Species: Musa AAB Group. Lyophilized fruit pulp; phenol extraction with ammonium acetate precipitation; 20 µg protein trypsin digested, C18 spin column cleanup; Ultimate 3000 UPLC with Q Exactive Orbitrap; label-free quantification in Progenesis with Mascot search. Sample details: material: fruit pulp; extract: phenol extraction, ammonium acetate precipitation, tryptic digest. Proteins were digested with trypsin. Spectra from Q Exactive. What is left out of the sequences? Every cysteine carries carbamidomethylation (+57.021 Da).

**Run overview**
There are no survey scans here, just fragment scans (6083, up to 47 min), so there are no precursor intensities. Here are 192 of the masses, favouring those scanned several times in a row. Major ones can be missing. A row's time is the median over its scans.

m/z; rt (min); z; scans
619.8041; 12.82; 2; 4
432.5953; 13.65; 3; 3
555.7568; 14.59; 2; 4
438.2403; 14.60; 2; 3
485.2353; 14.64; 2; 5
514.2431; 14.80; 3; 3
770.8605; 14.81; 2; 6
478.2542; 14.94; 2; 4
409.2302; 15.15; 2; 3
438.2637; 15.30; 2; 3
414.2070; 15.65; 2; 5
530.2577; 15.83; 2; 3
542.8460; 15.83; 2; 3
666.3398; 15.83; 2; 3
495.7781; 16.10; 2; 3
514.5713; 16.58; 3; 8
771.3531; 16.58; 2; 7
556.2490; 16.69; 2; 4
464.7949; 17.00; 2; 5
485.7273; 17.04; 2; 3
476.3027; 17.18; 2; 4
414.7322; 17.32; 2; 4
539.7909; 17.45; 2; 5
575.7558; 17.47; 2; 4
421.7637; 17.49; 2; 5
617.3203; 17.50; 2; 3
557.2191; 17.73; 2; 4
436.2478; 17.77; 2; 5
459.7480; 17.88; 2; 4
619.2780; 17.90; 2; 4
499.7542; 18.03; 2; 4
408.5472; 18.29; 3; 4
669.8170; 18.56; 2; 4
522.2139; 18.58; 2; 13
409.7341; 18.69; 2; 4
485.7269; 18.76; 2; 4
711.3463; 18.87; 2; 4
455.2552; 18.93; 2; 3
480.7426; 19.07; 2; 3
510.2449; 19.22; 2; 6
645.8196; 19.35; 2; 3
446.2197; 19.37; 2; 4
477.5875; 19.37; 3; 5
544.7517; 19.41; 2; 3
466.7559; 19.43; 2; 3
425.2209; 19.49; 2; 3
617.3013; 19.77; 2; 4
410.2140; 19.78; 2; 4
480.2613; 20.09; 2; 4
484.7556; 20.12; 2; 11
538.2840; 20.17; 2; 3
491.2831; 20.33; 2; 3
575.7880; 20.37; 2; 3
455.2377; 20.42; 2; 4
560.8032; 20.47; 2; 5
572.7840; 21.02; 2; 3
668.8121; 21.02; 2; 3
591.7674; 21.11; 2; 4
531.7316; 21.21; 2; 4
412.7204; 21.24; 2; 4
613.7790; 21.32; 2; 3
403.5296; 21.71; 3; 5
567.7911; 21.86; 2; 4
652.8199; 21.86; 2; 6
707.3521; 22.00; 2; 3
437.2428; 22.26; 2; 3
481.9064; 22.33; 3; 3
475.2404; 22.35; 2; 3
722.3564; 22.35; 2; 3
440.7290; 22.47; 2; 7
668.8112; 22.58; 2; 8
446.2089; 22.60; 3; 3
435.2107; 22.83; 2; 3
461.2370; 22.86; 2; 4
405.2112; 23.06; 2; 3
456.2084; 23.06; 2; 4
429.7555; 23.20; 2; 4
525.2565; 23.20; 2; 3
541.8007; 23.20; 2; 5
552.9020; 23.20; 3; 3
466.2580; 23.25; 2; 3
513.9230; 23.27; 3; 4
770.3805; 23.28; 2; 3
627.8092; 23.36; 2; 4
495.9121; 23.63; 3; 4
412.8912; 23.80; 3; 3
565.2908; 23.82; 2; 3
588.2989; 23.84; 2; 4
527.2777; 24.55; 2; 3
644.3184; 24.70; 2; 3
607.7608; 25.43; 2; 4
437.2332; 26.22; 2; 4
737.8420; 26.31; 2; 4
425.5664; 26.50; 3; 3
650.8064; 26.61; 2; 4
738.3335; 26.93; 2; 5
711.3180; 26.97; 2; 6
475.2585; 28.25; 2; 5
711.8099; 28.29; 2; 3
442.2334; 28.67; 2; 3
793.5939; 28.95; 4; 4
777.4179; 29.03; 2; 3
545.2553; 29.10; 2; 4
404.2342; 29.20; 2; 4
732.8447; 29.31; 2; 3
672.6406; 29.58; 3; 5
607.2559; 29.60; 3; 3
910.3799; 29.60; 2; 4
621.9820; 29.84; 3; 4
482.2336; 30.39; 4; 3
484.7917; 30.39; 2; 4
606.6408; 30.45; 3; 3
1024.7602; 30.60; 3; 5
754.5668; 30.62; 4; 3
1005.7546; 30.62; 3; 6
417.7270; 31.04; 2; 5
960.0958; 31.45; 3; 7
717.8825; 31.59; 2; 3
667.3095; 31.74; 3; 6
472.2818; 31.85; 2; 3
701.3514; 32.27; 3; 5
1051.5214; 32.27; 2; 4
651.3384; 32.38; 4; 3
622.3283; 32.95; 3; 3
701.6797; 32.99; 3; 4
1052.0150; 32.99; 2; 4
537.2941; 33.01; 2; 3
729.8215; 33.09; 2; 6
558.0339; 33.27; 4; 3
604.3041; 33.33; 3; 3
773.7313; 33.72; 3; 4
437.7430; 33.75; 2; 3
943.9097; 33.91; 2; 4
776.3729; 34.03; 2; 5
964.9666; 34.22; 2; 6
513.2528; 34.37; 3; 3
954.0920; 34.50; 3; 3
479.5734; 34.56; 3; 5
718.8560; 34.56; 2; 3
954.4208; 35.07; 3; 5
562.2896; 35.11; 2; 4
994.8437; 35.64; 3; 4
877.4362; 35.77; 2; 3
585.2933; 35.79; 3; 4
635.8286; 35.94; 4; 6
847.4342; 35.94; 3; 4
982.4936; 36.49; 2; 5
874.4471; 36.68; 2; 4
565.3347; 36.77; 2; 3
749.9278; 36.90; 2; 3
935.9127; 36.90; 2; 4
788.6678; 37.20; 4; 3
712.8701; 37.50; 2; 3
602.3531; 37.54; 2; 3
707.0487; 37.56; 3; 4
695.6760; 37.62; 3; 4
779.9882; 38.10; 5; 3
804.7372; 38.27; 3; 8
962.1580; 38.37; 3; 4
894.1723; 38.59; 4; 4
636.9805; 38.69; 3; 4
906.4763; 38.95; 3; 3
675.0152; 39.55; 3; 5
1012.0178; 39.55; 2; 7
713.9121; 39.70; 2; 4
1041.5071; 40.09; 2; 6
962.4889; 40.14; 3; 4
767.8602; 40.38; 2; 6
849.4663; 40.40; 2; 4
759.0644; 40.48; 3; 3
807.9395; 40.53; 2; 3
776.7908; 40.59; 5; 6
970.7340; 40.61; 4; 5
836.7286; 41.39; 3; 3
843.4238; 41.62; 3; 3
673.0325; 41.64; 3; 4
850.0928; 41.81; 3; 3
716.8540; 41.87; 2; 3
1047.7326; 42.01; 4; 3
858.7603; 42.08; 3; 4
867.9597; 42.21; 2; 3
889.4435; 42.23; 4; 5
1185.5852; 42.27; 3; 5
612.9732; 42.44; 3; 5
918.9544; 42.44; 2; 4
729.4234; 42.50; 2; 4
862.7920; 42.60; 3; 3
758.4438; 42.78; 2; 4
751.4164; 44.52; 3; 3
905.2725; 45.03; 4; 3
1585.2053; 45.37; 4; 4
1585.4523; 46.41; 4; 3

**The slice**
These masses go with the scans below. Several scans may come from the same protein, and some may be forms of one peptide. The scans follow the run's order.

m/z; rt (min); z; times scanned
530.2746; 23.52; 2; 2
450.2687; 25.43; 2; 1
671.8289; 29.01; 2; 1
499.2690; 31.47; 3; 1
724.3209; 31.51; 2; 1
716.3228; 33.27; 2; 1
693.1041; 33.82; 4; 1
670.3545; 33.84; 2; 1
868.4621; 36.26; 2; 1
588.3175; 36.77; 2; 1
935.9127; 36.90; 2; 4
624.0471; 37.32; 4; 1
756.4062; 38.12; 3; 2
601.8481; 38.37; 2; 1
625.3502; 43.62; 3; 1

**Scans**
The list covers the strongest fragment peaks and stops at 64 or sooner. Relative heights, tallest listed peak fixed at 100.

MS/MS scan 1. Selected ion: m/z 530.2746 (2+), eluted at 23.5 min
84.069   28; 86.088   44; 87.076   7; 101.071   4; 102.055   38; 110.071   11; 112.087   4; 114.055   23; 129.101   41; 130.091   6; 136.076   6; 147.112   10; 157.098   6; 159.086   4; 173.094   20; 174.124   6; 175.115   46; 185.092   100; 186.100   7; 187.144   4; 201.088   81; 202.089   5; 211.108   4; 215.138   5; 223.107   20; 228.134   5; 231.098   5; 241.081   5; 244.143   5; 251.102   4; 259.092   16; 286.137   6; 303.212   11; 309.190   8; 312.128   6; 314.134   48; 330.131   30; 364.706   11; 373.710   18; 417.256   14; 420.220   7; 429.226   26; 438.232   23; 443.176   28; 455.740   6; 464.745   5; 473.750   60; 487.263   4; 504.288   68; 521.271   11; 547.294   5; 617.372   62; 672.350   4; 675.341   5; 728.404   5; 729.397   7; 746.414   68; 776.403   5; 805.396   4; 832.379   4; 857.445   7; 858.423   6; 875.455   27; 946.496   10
Likeliest peptide: (ac)-AAEELSNKR
Confidence: near certain
Explained peaks:
102.055,imm E
112.087,imm R-NH3
114.055,b1
157.098,a2
185.092,b2
201.088,internal AE
202.089,internal AE M+1
231.098,internal EE-CO
241.081,internal EE-H2O
259.092,internal EE
286.137,a3
303.212,y2
309.190,y5 2+
314.134,b3
330.131,internal AEE
364.706,y6-H2O 2+
373.710,y6 2+
417.256,y3
429.226,y7-H2O 2+
438.232,y7 2+
443.176,b4
464.745,y8-H2O 2+
473.750,y8 2+
487.263,y4-NH3
504.288,y4
521.271,precursor-H2O 2+
617.372,y5
728.404,y6-H2O
746.414,y6
857.445,y7-H2O
858.423,y7-NH3
875.455,y7
946.496,y8

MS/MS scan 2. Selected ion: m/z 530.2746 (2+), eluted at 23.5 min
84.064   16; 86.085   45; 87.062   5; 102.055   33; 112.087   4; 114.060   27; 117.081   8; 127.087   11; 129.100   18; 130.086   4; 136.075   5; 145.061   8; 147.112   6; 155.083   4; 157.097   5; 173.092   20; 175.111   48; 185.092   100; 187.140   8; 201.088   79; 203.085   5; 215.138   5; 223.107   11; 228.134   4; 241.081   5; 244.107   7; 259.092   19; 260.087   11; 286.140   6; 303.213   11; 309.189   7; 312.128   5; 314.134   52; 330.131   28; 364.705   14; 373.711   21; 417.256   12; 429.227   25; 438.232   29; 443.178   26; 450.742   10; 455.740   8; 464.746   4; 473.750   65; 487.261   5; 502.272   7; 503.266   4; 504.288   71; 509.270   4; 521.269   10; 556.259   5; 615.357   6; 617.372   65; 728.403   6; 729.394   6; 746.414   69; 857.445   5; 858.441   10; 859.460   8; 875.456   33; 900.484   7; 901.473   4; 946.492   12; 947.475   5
Same precursor as scan 1 and at about the same time. The peaks in common include that scan's y5, y5 2+, y6, y6 2+, y7, y7 2+, y8 and y8 2+.
Likeliest peptide: (ac)-AAEELSNKR
Confidence: near certain
Explained peaks:
102.055,imm E
112.087,imm R-NH3
157.097,a2
173.092,internal AE-CO
185.092,b2
201.088,internal AE
241.081,internal EE-H2O
259.092,internal EE
286.140,a3
303.213,y2
309.189,y5 2+
314.134,b3
330.131,internal AEE
364.705,y6-H2O 2+
373.711,y6 2+
417.256,y3
429.227,y7-H2O 2+
438.232,y7 2+
443.178,b4
464.746,y8-H2O 2+
473.750,y8 2+
487.261,y4-NH3
504.288,y4
521.269,precursor-H2O 2+
556.259,b5
617.372,y5
728.403,y6-H2O
729.394,y6-NH3
746.414,y6
857.445,y7-H2O
875.456,y7
946.492,y8

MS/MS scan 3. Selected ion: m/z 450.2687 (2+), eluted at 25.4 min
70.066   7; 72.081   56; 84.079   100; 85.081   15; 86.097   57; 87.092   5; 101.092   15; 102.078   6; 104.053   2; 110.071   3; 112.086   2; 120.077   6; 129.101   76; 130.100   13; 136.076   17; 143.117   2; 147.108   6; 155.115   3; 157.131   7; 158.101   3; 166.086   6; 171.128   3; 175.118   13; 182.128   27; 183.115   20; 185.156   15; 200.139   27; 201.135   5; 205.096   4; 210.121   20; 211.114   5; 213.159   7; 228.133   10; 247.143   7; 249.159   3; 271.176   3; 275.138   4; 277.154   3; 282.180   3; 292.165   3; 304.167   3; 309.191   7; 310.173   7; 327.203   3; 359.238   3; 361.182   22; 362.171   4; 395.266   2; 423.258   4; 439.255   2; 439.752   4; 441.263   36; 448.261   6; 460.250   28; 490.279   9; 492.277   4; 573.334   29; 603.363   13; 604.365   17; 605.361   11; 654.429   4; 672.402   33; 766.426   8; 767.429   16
Likeliest peptide: QVVLVARD
Confidence: near certain
Explained peaks:
72.081,imm V
86.097,imm L/I
112.086,imm R-NH3
200.139,a2
210.121,b2-H2O
228.133,b2
309.191,b3-H2O
310.173,b3-NH3
327.203,b3
361.182,y3
423.258,b4-NH3
441.263,precursor-H2O 2+
460.250,y4
573.334,y5
672.402,y6

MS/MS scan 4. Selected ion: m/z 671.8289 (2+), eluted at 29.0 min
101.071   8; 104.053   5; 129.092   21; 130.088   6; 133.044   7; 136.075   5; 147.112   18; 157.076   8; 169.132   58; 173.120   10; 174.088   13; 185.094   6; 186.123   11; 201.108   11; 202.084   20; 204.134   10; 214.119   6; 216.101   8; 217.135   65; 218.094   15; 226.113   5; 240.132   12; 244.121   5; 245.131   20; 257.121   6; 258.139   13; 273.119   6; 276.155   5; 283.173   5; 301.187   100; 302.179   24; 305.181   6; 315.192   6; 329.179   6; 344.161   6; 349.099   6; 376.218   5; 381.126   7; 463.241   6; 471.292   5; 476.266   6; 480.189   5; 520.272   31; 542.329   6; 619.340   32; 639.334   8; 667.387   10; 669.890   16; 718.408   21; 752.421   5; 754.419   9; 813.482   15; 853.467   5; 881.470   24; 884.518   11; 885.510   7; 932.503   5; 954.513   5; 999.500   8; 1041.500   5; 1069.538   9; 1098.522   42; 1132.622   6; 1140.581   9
Likeliest peptide: LMGCYVVGSAGTK
Confidence: near certain
Explained peaks:
104.053,imm M
130.088,y1-NH3
133.044,imm C(cam)
136.075,imm Y
147.112,y1
217.135,a2
245.131,b2
273.119,internal GSAG
305.181,y3
349.099,internal MGC
376.218,y4
480.189,internal GCYV
520.272,y6
619.340,y7
718.408,y8
881.470,y9
1041.500,y10
1098.522,y11

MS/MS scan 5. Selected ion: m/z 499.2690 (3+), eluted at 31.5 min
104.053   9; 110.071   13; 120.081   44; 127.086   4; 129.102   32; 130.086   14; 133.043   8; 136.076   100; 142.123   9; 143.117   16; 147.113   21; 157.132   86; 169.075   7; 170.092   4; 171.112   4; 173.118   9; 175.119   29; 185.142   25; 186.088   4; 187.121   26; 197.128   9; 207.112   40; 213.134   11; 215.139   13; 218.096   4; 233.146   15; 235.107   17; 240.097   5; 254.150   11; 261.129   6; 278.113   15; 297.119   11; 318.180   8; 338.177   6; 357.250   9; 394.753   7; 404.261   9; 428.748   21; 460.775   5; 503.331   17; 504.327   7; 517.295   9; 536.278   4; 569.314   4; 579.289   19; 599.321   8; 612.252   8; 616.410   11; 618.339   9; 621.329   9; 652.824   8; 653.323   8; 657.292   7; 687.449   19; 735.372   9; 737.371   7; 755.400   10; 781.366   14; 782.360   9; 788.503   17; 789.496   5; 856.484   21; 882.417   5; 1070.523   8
Likeliest peptide: EGIYNMTAIVTKR
Confidence: near certain
Explained peaks:
104.053,imm M
136.076,imm Y
175.119,y1
394.753,y7 2+
404.261,y3
503.331,y4
517.295,y9 2+
616.410,y5
652.824,b12-NH3 2+
653.323,b12-NH3 2+ M+1
687.449,y6
788.503,y7

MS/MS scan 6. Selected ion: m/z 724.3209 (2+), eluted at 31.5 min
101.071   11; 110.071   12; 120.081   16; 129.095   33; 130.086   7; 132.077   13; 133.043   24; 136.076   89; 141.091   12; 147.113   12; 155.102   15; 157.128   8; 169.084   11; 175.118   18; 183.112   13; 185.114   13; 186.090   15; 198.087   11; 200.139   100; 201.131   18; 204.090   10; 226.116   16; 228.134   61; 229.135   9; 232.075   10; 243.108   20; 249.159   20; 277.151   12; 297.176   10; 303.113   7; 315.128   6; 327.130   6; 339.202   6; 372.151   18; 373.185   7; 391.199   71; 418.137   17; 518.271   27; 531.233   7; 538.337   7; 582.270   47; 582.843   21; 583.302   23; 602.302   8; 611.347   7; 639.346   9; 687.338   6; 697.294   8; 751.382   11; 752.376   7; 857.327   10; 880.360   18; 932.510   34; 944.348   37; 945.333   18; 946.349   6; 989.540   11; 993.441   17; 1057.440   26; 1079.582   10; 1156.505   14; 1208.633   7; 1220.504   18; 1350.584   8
Likeliest peptide: NLYLSCDPYM(ox)R
Confidence: near certain
Explained peaks:
133.043,imm C(cam)
136.076,imm Y
175.118,y1
200.139,a2
228.134,b2
229.135,b2 M+1
249.159,internal LY-CO
277.151,internal LY
373.185,b3-H2O
391.199,b3
518.271,y4-CH4SO
582.270,y4
697.294,y5
857.327,y6
880.360,y7-CH4SO
944.348,y7
993.441,y8-CH4SO
1057.440,y8
1156.505,y9-CH4SO
1220.504,y9

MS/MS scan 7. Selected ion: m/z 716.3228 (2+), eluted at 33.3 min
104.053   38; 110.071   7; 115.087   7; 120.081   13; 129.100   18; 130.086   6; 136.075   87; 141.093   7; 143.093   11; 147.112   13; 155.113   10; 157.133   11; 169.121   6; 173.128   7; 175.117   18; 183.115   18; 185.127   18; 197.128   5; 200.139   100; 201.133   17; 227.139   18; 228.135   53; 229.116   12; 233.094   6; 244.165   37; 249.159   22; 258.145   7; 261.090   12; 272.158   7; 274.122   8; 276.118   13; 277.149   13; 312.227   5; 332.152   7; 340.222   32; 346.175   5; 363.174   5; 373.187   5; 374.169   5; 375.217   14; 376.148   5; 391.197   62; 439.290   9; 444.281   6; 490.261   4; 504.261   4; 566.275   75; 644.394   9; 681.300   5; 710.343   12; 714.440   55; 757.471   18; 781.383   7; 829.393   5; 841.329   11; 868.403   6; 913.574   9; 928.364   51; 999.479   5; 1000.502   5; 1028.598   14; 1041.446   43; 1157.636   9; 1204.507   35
Against scan 6, this peptide measures about 16.00 Da lighter. Recurring here: scan 6's b2, b3 and y1. Shifted by that mass: that scan's y4 to 566.275, y5 to 681.300, y6 to 841.329, y7 to 928.364, y8 to 1041.446.
Likeliest peptide: NLYLSCDPYMR
Confidence: near certain
Explained peaks:
104.053,imm M
136.075,imm Y
175.117,y1
200.139,a2
228.135,b2
332.152,y5-H2O 2+
373.187,b3-H2O
374.169,b3-NH3
376.148,internal DPY
391.197,b3
566.275,y4
681.300,y5
841.329,y6
928.364,y7
1041.446,y8
1204.507,y9

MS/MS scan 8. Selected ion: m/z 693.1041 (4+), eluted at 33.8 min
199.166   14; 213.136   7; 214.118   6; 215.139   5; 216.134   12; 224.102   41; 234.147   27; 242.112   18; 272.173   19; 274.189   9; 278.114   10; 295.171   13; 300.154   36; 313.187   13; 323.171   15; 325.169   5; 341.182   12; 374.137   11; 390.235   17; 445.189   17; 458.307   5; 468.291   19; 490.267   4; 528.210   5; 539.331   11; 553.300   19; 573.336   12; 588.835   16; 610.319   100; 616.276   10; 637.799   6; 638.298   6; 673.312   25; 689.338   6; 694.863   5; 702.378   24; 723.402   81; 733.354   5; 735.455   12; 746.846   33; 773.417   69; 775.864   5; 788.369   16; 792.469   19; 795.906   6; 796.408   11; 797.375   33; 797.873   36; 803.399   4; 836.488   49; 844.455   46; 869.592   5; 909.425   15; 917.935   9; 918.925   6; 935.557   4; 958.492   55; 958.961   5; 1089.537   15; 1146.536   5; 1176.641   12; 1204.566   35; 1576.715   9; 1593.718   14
Likeliest peptide: MSKPINHSYTDAFTPGSVIIGYGVSK
Confidence: very likely
Explained peaks:
216.134,y2-H2O
224.102,internal PGS-H2O
234.147,y2
242.112,internal PGS
278.114,internal GYG
313.187,internal SKP
341.182,internal PGSV
390.235,y4
553.300,y5
588.835,y12 2+
610.319,y6
637.799,b11 2+
638.298,b11 2+ M+1
673.312,b12 2+
723.402,y7
746.846,b13 2+
788.369,b14-H2O 2+
797.375,b14 2+
797.873,b14 2+ M+1
836.488,y8
909.425,b17-NH3 2+
917.935,b17 2+
935.557,y9
958.961,b18-NH3 2+
1176.641,y12
1576.715,b14-NH3
1593.718,b14

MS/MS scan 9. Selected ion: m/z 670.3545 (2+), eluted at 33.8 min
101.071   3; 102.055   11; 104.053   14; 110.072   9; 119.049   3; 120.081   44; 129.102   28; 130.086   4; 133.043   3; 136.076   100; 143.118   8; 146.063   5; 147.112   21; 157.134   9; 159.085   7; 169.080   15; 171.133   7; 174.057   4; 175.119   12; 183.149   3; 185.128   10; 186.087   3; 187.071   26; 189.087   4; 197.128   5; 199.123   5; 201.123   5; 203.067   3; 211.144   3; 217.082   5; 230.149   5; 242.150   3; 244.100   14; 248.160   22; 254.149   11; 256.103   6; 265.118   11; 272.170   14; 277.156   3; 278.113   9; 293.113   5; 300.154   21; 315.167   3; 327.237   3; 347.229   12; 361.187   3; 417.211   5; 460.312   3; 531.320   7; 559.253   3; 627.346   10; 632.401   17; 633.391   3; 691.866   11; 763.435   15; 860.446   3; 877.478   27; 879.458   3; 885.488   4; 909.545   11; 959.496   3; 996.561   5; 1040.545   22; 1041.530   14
Likeliest peptide: EGIYNMTAIVTK
Confidence: very likely
Explained peaks:
102.055,a1
104.053,imm M
129.102,y1-H2O
130.086,y1-NH3
136.076,imm Y
147.112,y1
157.134,internal AI-CO
185.128,internal AI
187.071,b2
201.123,internal VT
230.149,y2-H2O
248.160,y2
277.156,internal IY
278.113,internal YN
300.154,b3
347.229,y3
460.312,y4
559.253,b5-H2O
632.401,y6
763.435,y7
860.446,y8-NH3
877.478,y8
1040.545,y9

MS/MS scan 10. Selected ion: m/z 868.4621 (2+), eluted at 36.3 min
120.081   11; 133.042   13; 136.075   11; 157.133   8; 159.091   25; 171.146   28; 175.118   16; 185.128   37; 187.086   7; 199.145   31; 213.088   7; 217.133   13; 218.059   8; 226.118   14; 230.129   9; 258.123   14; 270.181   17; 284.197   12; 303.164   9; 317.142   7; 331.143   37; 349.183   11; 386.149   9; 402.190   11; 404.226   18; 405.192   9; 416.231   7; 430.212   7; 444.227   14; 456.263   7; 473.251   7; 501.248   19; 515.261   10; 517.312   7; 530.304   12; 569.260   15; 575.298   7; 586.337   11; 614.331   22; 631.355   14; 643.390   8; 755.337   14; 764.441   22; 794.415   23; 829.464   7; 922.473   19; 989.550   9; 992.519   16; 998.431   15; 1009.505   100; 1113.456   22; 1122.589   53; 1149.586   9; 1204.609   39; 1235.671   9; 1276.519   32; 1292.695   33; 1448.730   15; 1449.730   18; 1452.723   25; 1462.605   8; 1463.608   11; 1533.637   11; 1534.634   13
Likeliest peptide: IAVCGLISQYNLTQR
Confidence: near certain
Explained peaks:
133.042,imm C(cam)
136.075,imm Y
157.133,a2
175.118,y1
185.128,b2
218.059,internal CG
284.197,b3
331.143,internal AVC
404.226,y3
416.231,a4
430.212,internal VCGL
444.227,b4
473.251,a5
501.248,b5
517.312,y4
586.337,a6
614.331,b6
631.355,y5
794.415,y6
922.473,y7
1009.505,y8
1122.589,y9
1235.671,y10
1292.695,y11
1452.723,y12

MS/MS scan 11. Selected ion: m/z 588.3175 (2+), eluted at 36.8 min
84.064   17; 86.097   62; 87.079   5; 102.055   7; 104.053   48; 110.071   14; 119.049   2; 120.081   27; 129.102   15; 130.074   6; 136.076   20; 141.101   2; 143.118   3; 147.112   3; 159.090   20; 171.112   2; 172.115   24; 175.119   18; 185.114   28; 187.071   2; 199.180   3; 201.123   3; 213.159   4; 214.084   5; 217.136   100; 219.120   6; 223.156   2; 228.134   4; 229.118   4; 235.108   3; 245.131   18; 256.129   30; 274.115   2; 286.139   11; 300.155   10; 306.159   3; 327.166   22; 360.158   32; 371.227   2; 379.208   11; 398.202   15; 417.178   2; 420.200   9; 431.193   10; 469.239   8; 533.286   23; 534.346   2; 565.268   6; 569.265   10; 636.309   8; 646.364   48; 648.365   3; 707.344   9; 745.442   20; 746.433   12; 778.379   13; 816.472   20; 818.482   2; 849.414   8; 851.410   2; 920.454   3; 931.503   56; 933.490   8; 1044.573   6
Likeliest peptide: MLDAVLLNMR
Confidence: near certain
Explained peaks:
86.097,imm L/I
104.053,imm M
143.118,internal AV-CO
171.112,internal AV
175.119,y1
187.071,internal DA
201.123,internal LD-CO
213.159,internal VL
217.136,a2
228.134,internal LN
229.118,internal LD
245.131,b2
286.139,internal DAV
300.155,internal LDA
306.159,y2
360.158,b3
420.200,y3
431.193,b4
533.286,y4
646.364,y5
745.442,y6
816.472,y7
931.503,y8
1044.573,y9

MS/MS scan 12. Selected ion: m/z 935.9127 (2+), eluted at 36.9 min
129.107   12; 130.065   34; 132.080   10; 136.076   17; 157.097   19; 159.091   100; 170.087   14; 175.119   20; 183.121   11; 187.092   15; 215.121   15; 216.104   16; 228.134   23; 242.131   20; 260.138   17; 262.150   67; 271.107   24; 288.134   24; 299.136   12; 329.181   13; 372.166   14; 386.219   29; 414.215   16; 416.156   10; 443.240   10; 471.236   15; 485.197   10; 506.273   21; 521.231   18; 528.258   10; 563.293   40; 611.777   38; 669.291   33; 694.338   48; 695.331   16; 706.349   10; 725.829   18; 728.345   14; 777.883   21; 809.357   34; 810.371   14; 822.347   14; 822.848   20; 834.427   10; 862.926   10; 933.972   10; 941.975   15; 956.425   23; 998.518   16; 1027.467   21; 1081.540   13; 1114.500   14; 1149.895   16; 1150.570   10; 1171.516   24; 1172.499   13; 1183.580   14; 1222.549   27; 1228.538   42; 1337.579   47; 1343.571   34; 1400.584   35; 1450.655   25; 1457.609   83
Likeliest peptide: none found

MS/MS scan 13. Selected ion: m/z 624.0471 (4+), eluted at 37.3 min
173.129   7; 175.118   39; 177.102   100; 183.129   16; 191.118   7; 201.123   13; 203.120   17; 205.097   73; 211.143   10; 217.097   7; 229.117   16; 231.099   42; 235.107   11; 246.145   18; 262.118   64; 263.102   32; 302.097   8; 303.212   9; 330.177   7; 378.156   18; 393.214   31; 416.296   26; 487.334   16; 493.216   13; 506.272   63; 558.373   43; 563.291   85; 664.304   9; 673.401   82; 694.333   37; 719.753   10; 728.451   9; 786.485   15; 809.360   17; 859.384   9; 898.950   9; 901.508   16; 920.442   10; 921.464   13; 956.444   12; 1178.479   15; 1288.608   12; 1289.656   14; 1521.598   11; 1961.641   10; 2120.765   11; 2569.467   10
Likeliest peptide: FGFDDAFNYKEEEDLDAALKR
Confidence: very likely
Explained peaks:
175.118,y1
177.102,a2
205.097,b2
302.097,internal DDA
303.212,y2
416.296,y3
487.334,y4
558.373,y5
673.401,y6
786.485,y7
901.508,y8

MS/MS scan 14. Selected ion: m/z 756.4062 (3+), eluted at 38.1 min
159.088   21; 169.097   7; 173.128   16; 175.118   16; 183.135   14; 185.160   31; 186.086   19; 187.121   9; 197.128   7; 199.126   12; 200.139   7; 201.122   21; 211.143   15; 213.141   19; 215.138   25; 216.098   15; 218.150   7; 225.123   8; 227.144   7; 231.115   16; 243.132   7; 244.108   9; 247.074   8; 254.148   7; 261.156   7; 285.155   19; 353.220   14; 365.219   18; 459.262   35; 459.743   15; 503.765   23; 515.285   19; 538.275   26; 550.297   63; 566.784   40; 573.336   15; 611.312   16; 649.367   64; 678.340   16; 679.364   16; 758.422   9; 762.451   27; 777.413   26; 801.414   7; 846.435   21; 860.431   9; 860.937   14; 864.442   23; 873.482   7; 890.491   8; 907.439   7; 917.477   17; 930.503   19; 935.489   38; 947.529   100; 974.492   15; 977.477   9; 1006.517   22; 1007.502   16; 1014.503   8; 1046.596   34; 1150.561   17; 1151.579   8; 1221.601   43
Likeliest peptide: KGETVYVSAASGAVGQLVGQFAK
Confidence: near certain
Explained peaks:
169.097,b2-NH3
186.086,internal GQ
200.139,y2-H2O
201.122,y2-NH3
216.098,internal ASG
218.150,y2
285.155,internal VGQ
365.219,y3
503.765,b10 2+
515.285,b5
538.275,b11-H2O 2+
550.297,y5
566.784,b12-H2O 2+
611.312,b13 2+
649.367,y6
678.340,b6
762.451,y7
777.413,b7
801.414,b17-NH3 2+
846.435,b8-H2O
864.442,b8
873.482,y8-NH3
917.477,b9-H2O
930.503,y9-NH3
935.489,b9
947.529,y9
1006.517,b10
1046.596,y10
1150.561,b12
1221.601,b13

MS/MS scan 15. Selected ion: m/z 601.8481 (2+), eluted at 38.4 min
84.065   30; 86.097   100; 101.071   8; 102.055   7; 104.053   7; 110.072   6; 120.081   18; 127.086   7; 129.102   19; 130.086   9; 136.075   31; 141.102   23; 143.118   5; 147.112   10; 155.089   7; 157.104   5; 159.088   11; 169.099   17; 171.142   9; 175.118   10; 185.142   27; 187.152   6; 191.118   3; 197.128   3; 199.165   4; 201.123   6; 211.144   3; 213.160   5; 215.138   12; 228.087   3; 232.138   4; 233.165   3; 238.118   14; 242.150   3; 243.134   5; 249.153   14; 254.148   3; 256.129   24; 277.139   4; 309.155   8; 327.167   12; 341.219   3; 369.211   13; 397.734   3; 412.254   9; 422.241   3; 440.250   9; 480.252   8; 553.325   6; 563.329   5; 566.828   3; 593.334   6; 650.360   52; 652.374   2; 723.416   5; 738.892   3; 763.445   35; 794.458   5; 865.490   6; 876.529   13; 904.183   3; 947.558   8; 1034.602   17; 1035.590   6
Likeliest peptide: APSALIGLFTGR
Confidence: near certain
Explained peaks:
86.097,imm L/I
120.081,imm F
141.102,a2
169.099,b2
175.118,y1
232.138,y2
238.118,b3-H2O
256.129,b3
309.155,b4-H2O
327.167,b4
369.211,internal PSAL
412.254,a5
422.241,b5-H2O
440.250,b5
480.252,y4
553.325,b6
593.334,y5
650.360,y6
763.445,y7
876.529,y8
947.558,y9
1034.602,y10

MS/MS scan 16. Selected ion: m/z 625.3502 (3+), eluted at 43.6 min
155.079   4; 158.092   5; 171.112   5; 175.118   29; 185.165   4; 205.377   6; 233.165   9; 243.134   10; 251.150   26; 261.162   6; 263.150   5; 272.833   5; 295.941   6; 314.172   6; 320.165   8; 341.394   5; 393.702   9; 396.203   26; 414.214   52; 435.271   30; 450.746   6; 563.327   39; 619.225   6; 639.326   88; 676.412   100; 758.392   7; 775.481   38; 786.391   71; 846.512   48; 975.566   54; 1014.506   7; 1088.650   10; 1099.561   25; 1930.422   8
Likeliest peptide: HLYPQFLEAVIQFIR
Confidence: near certain
Explained peaks:
158.092,y1-NH3
171.112,internal AV
175.118,y1
243.134,internal LE
251.150,b2
314.172,internal LEA
320.165,b5 2+
393.702,b6 2+
396.203,b3-H2O
414.214,b3
435.271,y3
563.327,y4
639.326,b5
676.412,y5
758.392,a6
775.481,y6
786.391,b6
846.512,y7
975.566,y8
1088.650,y9
1099.561,b9

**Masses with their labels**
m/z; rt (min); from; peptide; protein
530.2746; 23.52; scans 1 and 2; (ac)-AAEELSNKR; a variant or close relative of (wild Malaysian banana) hypothetical protein (A0A804J5P3)
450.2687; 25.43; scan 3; QVVLVARD; (wild Malaysian banana) hypothetical protein (A0A804J5P3)
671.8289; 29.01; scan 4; LMGCYVVGSAGTK; (wild Malaysian banana) hypothetical protein (A0A804J5P3)
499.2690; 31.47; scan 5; EGIYNMTAIVTKR; (wild Malaysian banana) hypothetical protein (A0A804J5P3)
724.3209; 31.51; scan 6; NLYLSCDPYM(ox)R; (wild Malaysian banana) hypothetical protein (A0A804J5P3)
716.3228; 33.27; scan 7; NLYLSCDPYMR; (wild Malaysian banana) hypothetical protein (A0A804J5P3)
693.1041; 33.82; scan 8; MSKPINHSYTDAFTPGSVIIGYGVSK; (wild Malaysian banana) hypothetical protein (A0A804J5P3)
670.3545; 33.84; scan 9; EGIYNMTAIVTK; (wild Malaysian banana) hypothetical protein (A0A804J5P3)
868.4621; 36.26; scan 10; IAVCGLISQYNLTQR; (wild Malaysian banana) hypothetical protein (A0A804J5P3)
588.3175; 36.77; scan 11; MLDAVLLNMR; (wild Malaysian banana) hypothetical protein (A0A804J5P3)
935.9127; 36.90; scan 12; unknown; -
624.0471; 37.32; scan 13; FGFDDAFNYKEEEDLDAALKR; (wild Malaysian banana) hypothetical protein (A0A804J5P3)
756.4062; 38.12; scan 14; KGETVYVSAASGAVGQLVGQFAK; (wild Malaysian banana) hypothetical protein (A0A804J5P3)
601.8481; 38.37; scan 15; APSALIGLFTGR; a variant or close relative of (wild Malaysian banana) hypothetical protein (A0A804J5P3)
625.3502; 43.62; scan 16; HLYPQFLEAVIQFIR; (wild Malaysian banana) hypothetical protein (A0A804J5P3)

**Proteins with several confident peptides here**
- Scans 1, 2, 3, 4, 5, 6, 7, 8, 9, 10, 11, 13, 14, 15 and 16: 13 peptides of (wild Malaysian banana) hypothetical protein (GSMUA_270360.1, A0A804J5P3, Musa acuminata) or of its close relatives.